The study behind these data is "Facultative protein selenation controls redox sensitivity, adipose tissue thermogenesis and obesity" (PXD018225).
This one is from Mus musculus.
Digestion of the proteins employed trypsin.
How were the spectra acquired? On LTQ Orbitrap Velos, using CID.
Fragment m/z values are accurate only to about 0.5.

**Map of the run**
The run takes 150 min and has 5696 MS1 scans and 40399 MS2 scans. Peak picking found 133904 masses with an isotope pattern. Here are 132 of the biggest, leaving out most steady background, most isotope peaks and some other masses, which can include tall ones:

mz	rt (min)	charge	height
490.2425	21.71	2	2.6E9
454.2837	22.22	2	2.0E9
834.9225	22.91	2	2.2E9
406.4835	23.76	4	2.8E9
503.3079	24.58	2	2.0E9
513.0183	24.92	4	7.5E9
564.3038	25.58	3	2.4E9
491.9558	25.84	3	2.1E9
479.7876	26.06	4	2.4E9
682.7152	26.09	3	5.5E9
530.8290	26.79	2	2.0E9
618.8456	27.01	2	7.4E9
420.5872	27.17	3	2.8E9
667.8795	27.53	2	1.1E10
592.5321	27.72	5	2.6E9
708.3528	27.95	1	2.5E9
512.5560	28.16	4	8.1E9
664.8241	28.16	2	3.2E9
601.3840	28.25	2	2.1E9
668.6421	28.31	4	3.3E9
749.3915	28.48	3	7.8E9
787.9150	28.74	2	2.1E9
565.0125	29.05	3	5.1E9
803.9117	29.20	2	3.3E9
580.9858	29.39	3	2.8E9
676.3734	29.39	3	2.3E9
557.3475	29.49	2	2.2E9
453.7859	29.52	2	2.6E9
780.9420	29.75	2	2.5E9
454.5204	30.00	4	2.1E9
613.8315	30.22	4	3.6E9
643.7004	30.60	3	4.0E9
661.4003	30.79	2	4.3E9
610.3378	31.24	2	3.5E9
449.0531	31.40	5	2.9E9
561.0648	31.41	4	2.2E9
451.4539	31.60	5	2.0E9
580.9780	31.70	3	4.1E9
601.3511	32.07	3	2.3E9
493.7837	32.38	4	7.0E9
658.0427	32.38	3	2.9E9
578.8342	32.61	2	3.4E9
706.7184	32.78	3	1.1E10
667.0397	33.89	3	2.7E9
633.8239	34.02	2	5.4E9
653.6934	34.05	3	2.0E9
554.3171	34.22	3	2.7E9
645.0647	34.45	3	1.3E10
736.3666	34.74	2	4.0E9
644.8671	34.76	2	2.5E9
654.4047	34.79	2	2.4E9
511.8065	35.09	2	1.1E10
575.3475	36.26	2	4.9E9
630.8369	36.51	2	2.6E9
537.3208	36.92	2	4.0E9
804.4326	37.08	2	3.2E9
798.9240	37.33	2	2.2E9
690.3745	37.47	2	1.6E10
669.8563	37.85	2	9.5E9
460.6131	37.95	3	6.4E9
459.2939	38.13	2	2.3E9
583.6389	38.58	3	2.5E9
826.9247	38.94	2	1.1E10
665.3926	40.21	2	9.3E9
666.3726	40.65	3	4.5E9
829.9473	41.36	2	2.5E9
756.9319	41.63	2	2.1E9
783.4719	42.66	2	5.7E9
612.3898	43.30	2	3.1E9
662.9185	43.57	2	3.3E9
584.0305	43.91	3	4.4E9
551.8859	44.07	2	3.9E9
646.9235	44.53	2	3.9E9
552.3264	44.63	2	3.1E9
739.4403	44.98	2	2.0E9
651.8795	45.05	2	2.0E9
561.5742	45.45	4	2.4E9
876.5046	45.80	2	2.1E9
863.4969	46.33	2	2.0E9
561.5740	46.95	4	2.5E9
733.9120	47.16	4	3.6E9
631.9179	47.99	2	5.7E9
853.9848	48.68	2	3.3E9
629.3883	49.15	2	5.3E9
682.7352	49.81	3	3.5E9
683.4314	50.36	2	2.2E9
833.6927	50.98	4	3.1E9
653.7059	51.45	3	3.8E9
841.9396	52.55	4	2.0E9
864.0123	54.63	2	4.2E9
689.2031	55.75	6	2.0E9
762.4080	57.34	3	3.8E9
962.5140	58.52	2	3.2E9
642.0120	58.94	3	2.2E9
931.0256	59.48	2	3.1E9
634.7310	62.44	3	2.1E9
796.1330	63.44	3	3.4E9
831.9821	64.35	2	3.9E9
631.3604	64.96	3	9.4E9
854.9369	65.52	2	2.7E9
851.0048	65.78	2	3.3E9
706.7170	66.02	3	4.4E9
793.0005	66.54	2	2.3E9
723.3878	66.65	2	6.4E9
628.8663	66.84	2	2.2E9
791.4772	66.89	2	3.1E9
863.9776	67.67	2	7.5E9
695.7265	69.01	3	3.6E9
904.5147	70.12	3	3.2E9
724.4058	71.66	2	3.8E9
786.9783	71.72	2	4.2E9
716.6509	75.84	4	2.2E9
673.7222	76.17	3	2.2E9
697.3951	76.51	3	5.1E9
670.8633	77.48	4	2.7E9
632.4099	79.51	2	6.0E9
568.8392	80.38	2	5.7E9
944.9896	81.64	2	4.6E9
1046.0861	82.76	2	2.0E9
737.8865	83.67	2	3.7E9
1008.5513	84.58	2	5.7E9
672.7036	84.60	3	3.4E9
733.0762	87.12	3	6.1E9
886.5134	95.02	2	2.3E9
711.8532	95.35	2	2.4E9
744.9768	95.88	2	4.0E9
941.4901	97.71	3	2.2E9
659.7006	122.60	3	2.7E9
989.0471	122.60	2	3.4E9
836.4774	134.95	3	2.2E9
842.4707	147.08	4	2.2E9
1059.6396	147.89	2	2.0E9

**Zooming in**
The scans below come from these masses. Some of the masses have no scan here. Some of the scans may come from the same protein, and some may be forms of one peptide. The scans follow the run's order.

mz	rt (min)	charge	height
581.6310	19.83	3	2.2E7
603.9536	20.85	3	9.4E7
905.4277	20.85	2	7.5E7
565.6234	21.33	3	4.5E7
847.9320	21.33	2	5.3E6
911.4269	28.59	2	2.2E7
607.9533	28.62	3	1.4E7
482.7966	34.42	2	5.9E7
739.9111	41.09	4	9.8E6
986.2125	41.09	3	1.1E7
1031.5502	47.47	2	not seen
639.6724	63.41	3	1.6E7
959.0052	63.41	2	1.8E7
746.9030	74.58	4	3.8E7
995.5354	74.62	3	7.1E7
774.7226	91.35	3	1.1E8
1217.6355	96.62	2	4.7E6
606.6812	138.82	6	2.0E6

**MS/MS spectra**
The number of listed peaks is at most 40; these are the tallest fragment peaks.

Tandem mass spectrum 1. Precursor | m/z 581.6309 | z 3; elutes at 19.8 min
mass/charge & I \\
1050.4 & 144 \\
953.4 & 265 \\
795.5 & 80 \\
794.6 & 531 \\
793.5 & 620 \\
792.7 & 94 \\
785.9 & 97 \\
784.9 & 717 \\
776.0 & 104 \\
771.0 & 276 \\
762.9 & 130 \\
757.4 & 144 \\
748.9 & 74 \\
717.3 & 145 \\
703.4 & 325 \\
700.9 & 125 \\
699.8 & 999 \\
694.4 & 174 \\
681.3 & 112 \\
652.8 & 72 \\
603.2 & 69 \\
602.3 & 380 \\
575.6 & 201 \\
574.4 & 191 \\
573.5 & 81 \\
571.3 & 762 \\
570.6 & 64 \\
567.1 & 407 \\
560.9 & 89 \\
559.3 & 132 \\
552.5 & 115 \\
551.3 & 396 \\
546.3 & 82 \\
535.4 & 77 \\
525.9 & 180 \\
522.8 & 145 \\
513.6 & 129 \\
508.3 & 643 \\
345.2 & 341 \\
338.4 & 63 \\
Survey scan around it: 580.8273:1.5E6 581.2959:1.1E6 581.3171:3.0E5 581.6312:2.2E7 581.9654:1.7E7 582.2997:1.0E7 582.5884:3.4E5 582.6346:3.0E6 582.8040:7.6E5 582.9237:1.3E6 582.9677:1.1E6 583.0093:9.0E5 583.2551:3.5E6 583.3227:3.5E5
Call: [+229.1629]-DYAPPPRDYTYR (confidence 99%)
Interpreted peaks:
- b1, 345.2
- b2, 508.3
- b7(2+), 513.6
- a3, 551.3
- b8(2+), 571.3
- prec-18(3+), 575.6
- y4, 602.3
- y4 13C, 603.2
- b9(2+), 652.8
- b10-18(2+), 694.4
- y11(2+), 699.8
- b10(2+), 703.4
- y5, 717.3
- b11-18(2+), 776.0
- b11(2+), 784.9

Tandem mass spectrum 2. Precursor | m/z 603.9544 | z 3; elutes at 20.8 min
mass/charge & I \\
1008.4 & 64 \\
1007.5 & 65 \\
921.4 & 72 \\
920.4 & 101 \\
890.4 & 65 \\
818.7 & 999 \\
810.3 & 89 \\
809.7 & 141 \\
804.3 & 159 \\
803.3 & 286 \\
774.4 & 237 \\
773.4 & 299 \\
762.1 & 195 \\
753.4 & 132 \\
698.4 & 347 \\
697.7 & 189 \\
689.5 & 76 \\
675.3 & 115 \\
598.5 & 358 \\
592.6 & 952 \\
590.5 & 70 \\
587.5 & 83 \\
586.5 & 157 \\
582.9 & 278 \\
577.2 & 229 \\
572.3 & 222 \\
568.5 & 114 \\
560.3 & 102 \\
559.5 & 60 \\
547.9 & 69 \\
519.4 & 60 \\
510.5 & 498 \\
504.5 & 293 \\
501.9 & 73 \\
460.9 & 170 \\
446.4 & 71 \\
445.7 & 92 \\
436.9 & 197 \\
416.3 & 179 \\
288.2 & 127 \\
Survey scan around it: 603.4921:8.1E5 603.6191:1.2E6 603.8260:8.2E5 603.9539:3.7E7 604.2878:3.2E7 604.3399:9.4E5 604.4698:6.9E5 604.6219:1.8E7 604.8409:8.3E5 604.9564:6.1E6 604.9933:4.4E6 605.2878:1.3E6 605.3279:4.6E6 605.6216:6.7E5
Call: [+229.1629]-SNEDQSM[+15.9949]GNWQIR (confidence 99%)
Interpreted peaks:
- y2, 288.2
- y3, 416.3
- b6-18(2+), 436.9
- b6(2+), 445.7
- y7(2+), 460.9
- y8(2+), 504.5
- b7-18(2+), 510.5
- b7(2+), 519.4
- b8(2+), 547.9
- b3, 560.3
- y9(2+), 568.5
- b4, 675.3
- b10(2+), 697.7
- b11(2+), 762.1
- y6, 773.4
- b5, 803.3
- b5 13C, 804.3
- b12(2+), 818.7
- b6, 890.4
- y7, 920.4
- y7 13C, 921.4
- y8, 1007.5

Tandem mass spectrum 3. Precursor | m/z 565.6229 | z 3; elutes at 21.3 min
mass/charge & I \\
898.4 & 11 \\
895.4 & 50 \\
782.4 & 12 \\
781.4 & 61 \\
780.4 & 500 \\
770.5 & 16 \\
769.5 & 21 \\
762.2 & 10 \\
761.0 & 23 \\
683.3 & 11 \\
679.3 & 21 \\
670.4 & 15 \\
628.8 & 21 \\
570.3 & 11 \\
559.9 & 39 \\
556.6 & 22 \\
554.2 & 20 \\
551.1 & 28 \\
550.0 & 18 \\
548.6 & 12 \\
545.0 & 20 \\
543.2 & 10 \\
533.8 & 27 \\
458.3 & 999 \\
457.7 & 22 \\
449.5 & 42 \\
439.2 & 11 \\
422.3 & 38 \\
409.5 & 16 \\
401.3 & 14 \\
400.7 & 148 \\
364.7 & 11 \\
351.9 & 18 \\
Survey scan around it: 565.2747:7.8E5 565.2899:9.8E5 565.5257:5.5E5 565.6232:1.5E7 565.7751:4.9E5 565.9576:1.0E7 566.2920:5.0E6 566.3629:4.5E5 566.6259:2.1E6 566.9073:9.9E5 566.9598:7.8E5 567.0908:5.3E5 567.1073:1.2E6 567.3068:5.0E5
Call: [+229.1629]-RQNGDDPLMTYR (confidence 99%)
Interpreted peaks:
- b5(2+), 400.7
- y3-17, 422.3
- b6(2+), 458.3
- prec-18(3+), 559.9
- b9(2+), 628.8
- b10(2+), 679.3
- b11(2+), 761.0
- y6, 780.4
- y6 13C, 781.4
- y7, 895.4

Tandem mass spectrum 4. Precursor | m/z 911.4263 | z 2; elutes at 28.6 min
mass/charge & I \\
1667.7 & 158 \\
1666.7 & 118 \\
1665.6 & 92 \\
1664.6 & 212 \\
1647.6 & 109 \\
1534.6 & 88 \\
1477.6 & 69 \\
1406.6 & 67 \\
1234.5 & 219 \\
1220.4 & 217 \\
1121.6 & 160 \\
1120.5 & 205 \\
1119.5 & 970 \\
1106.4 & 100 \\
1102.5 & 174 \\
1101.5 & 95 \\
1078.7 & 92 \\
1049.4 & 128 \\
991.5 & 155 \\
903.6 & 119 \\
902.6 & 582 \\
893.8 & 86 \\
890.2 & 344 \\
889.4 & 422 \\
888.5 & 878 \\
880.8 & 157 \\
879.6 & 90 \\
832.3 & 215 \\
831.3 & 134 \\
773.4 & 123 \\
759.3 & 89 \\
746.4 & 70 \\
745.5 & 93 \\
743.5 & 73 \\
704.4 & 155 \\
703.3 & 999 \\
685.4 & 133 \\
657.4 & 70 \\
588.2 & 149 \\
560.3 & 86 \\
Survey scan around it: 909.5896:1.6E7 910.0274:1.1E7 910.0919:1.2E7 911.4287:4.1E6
Call: [+229.1629]-S[+27.9949]NEDQSMGNWQIR (confidence 90%)
Interpreted peaks:
- a3 or y9(2+), 560.3
- b3, 588.2
- b4-18, 685.4
- b4, 703.3
- b4 13C, 704.4
- y6, 773.4
- b5, 831.3
- prec-18(2+), 902.6
- y8, 991.5
- b7, 1049.4
- y9-18, 1101.5
- y9-17, 1102.5
- b8, 1106.4
- y9, 1119.5
- y9 13C, 1120.5
- b9, 1220.4
- y10, 1234.5
- b10, 1406.6
- y12, 1477.6
- b11, 1534.6
- b12, 1647.6

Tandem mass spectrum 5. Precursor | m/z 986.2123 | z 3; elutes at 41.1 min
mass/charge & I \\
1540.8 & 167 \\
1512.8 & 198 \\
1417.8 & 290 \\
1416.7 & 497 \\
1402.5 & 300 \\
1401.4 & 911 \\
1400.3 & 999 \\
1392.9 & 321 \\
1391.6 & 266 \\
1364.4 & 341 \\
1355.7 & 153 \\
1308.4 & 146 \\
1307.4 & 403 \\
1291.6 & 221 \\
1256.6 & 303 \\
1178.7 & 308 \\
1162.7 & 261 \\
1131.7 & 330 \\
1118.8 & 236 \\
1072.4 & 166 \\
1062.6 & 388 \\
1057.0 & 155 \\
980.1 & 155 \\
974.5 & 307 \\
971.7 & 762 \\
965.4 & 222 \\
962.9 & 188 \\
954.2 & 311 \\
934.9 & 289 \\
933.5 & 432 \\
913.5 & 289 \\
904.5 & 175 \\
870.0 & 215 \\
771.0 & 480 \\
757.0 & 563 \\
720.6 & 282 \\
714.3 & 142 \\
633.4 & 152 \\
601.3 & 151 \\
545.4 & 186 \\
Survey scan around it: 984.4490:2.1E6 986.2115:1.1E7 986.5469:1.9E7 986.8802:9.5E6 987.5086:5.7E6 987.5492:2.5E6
Call: [+229.1629]-NTGVSSASRPSPGIPTSPSNLSSGLK[+229.1629] (confidence 99%)
Interpreted peaks:
- b9(2+), 545.4
- b4, 601.3
- y4, 633.4
- b13(2+), 714.3
- y5, 720.6
- b14(2+), 771.0
- b16(2+), 870.0
- b17-18(2+), 904.5
- b17(2+), 913.5
- b8, 933.5
- y17(2+), 934.9
- b20(2+), 1062.6
- y9, 1131.7
- b22(2+), 1162.7
- y22(2+), 1178.7
- y24(2+), 1256.6
- b25(2+), 1291.6
- y25(2+), 1307.4
- y12, 1416.7
- y12 13C, 1417.8
- y13-17 or a14, 1512.8
- b14, 1540.8

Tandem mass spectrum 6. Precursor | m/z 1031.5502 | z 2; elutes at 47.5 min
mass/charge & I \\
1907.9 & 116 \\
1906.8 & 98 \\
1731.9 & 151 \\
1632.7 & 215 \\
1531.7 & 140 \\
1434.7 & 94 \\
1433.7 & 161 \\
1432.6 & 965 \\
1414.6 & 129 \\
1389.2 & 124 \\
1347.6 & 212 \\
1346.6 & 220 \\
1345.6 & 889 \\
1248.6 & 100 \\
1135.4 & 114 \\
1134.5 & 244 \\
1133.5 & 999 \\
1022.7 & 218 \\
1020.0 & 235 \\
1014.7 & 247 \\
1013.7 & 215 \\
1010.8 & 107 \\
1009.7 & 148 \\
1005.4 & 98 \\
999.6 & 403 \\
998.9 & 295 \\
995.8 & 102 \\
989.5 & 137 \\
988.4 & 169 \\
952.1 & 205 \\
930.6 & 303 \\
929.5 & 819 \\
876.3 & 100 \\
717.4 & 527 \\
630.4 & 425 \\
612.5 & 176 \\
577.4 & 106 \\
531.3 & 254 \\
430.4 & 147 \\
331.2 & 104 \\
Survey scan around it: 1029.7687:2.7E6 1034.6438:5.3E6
Call: [+229.1629]-TVTVSPDGSLC[+125.0477]ASGGK[+229.1629] (confidence 99%)
Interpreted peaks:
- b1, 331.2
- b2, 430.4
- b3, 531.3
- y4, 577.4
- b4-18, 612.5
- b4, 630.4
- b5, 717.4
- y6, 876.3
- b7, 929.5
- b7 13C, 930.6
- y7, 989.5
- prec-18(2+), 1022.7
- y9, 1133.5
- y9 13C, 1134.5
- y10, 1248.6
- y11, 1345.6
- y11 13C, 1346.6
- b11 or y12-18, 1414.6
- y12, 1432.6
- y12 13C, 1433.7
- y13, 1531.7
- y14, 1632.7
- y15, 1731.9

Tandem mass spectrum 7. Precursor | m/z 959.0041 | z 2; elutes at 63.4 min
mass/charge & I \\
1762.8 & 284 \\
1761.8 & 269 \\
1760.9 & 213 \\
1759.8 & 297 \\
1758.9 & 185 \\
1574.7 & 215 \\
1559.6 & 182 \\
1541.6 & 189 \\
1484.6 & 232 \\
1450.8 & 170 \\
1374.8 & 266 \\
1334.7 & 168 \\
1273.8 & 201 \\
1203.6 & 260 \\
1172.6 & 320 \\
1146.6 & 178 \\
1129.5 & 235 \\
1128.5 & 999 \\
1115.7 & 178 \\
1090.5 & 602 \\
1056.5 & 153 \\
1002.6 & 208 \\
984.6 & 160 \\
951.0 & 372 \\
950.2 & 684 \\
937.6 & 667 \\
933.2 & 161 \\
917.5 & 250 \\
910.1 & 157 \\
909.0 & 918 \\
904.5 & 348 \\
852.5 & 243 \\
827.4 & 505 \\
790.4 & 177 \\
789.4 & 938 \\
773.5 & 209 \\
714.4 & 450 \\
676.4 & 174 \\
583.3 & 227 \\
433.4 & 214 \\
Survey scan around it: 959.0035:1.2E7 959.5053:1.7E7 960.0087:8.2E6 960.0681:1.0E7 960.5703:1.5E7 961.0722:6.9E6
Call: [+229.1629]-D[-18.0106]GQAMLWDLNEGK[+229.1629] (confidence 85%)
Interpreted peaks:
- y2, 433.4
- b4, 583.3
- y4, 676.4
- b5, 714.4
- y5, 789.4
- y5 13C, 790.4
- b6, 827.4
- y6, 904.5
- prec-18(2+), 950.2
- y7, 1090.5
- b8, 1128.5
- b8 13C, 1129.5
- y8, 1203.6
- y9, 1334.7
- b11, 1484.6
- b12, 1541.6

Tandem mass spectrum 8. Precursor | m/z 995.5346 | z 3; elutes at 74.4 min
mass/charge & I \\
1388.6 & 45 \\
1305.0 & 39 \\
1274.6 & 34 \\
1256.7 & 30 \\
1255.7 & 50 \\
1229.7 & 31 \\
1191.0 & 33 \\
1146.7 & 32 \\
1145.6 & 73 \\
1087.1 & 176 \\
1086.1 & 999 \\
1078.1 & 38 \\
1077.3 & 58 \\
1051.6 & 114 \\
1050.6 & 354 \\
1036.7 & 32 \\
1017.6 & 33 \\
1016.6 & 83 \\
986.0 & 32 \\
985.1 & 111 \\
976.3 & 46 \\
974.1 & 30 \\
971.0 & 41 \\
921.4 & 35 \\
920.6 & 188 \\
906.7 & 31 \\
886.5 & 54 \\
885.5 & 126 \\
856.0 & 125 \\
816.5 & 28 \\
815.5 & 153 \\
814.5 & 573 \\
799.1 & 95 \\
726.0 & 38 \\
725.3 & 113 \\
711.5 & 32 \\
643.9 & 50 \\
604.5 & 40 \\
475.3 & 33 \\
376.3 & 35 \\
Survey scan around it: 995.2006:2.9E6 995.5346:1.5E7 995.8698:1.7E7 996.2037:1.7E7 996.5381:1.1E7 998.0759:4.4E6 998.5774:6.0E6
Call: [+229.1629]-WK[+229.1629]AANEAGYFNEEMAPIEVK[+229.1629] (confidence 99%)
Interpreted peaks:
- y1, 376.3
- y2, 475.3
- b8(2+), 643.9
- b9(2+), 725.3
- b10(2+), 799.1
- y5, 814.5
- y5 13C, 815.5
- b11(2+), 856.0
- y6, 885.5
- y6 13C, 886.5
- b12(2+), 920.6
- b13(2+), 985.1
- y7, 1016.6
- y7 13C, 1017.6
- b14(2+), 1050.6
- b15(2+), 1086.1
- y8, 1145.6
- y8 13C, 1146.7
- b17(2+), 1191.0
- b7, 1229.7
- b18(2+), 1255.7
- y9, 1274.6
- y10, 1388.6

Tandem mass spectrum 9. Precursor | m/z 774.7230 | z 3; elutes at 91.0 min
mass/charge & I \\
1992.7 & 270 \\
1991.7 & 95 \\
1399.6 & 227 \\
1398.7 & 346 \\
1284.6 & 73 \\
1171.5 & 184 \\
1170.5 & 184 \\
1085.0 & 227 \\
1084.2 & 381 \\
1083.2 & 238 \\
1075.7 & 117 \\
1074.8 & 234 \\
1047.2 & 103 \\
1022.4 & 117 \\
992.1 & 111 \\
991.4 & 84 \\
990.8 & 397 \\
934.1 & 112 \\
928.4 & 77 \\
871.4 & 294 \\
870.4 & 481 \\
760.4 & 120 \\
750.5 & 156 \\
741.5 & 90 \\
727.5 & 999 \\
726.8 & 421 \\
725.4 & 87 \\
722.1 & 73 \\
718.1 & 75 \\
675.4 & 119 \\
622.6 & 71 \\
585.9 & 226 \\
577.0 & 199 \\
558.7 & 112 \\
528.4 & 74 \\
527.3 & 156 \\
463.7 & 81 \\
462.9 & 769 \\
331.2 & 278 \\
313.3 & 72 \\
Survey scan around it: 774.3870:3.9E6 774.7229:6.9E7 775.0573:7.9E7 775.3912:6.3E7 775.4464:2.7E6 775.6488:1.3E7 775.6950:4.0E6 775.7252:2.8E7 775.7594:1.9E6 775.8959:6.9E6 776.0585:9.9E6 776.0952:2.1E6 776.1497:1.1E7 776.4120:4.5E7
Call: [+229.1629]-LLAC[+125.0477]DGNEIDTMFVDRR (confidence 99%)
Interpreted peaks:
- y2-18, 313.3
- y2, 331.2
- y7(2+), 462.9
- b3, 527.3
- b3 13C, 528.4
- y9(2+) or b8-18(2+), 577.0
- b8(2+), 585.9
- y5-17, 675.4
- y12(2+), 726.8
- b11-18(2+), 741.5
- b11(2+), 750.5
- b5, 870.4
- b5 13C, 871.4
- y15(2+), 934.1
- y16(2+), 990.8
- y8-17, 1022.4
- b16(2+), 1074.8
- b8, 1170.5
- b10, 1398.7
- b10 13C, 1399.6

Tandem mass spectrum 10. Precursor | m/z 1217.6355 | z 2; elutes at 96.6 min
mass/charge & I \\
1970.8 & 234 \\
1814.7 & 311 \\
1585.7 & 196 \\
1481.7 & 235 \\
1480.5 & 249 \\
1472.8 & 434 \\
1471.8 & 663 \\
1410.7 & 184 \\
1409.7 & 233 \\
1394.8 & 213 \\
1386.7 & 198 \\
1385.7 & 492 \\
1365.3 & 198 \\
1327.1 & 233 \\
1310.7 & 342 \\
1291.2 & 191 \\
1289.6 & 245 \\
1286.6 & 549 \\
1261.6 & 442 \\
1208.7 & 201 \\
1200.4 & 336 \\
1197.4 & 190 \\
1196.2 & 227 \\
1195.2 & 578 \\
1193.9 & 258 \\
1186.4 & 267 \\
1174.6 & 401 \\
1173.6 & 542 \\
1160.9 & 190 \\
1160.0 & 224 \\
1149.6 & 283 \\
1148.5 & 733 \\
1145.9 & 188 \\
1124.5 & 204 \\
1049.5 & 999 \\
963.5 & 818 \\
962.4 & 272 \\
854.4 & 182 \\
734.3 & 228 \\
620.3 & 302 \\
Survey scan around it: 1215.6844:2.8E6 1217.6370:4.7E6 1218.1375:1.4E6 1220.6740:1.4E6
Call: [+229.1629]-FSPNSSNPIIVSC[+125.0477]GWDK[+229.1629] (confidence 99%)
Interpreted peaks:
- y4, 734.3
- y5, 962.4
- b7, 963.5
- y6, 1049.5
- y7, 1148.5
- y7 13C, 1149.6
- b9, 1173.6
- b9 13C, 1174.6
- prec-18(2+), 1208.7
- y8, 1261.6
- b10, 1286.6
- b11, 1385.7
- b11 13C, 1386.7
- y10, 1471.8
- y11, 1585.7
- y15, 1970.8

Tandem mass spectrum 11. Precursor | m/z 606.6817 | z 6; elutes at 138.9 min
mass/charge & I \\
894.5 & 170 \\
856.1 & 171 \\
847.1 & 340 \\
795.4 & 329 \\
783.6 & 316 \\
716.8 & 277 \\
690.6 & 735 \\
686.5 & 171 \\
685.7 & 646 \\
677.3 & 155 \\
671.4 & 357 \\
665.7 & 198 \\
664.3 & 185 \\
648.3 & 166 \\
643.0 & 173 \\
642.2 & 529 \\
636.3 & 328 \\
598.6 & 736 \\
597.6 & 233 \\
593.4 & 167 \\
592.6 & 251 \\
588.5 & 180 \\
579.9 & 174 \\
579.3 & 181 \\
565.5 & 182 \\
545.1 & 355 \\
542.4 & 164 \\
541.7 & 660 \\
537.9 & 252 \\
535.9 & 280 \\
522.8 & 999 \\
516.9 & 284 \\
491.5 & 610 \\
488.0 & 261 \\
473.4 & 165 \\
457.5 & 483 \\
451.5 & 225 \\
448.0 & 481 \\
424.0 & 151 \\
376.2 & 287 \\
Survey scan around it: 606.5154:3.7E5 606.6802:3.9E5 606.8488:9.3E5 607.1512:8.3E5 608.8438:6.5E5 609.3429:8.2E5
Call: [+229.1629]-VVGYFVSGC[+125.0477]DPTIM[+15.9949]GIGPVPAINGALK[+229.1629]K[+229.1629] isolated at M+3 (confidence 75%); else [+229.1629]-VVGYFVSGC[+125.0477]DP[+15.9949]TIMGIGPVPAINGALK[+229.1629]K[+229.1629] isolated at M+3 (confidence 10%)
The site of the modification is ambiguous.
Interpreted peaks for the first candidate:
- y1, 376.2
- y3(2+), 424.0
- a3, 457.5
- y5(2+), 488.0
- y6(2+), 545.1
- y14(3+), 598.6
- b4, 648.3
- b5, 795.4
- b6, 894.5

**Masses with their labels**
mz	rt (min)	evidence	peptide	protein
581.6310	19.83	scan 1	[+229.1629]-DYAPPPRDYTYR	Rbmxl1 (or a close relative)
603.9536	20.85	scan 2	[+229.1629]-SNEDQSM[+15.9949]GNWQIR	Lmna
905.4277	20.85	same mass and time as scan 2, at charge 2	[+229.1629]-SNEDQSM[+15.9949]GNWQIR	Lmna
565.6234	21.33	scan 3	[+229.1629]-RQNGDDPLMTYR	Lmna
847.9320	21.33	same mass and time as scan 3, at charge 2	[+229.1629]-RQNGDDPLMTYR	Lmna
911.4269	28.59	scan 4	[+229.1629]-S[+27.9949]NEDQSMGNWQIR	Lmna
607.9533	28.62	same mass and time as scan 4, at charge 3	[+229.1629]-S[+27.9949]NEDQSMGNWQIR	Lmna
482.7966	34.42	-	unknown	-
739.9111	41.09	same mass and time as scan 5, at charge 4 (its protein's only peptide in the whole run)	[+229.1629]-NTGVSSASRPSPGIPTSPSNLSSGLK[+229.1629]	Rprd2 (rests on one peptide)
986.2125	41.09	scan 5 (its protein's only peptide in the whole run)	[+229.1629]-NTGVSSASRPSPGIPTSPSNLSSGLK[+229.1629]	Rprd2 (rests on one peptide)
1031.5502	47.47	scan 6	[+229.1629]-TVTVSPDGSLC[+125.0477]ASGGK[+229.1629]	Rack1
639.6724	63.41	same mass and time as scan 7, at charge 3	[+229.1629]-D[-18.0106]GQAMLWDLNEGK[+229.1629]	Rack1
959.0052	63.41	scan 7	[+229.1629]-D[-18.0106]GQAMLWDLNEGK[+229.1629]	Rack1
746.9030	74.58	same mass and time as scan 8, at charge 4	[+229.1629]-WK[+229.1629]AANEAGYFNEEMAPIEVK[+229.1629]	Acaa2
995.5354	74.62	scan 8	[+229.1629]-WK[+229.1629]AANEAGYFNEEMAPIEVK[+229.1629]	Acaa2
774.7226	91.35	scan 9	[+229.1629]-LLAC[+125.0477]DGNEIDTMFVDRR	Abhd16a
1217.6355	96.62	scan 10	[+229.1629]-FSPNSSNPIIVSC[+125.0477]GWDK[+229.1629]	Rack1
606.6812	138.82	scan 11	[+229.1629]-VVGYFVSGC[+125.0477]DPTIM[+15.9949]GIGPVPAINGALK[+229.1629]K[+229.1629] isolated at M+3 (site uncertain)	Acaa2

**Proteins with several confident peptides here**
- Scans 2, 3 and 4: 2 peptides of Prelamin-A/C (Lmna, P48678). These scans cover residues 458-482 of its 665 residues.
- Scans 6, 7 and 10: 3 peptides of Small ribosomal subunit protein RACK1 (Rack1, P68040). These scans cover residues 156-172 and 197-225 of its 317 residues.
- Scans 8 and 11: 2 peptides of 3-ketoacyl-CoA thiolase, mitochondrial (Acaa2, Q8BWT1). These scans cover residues 190-209 and 279-306 of its 397 residues.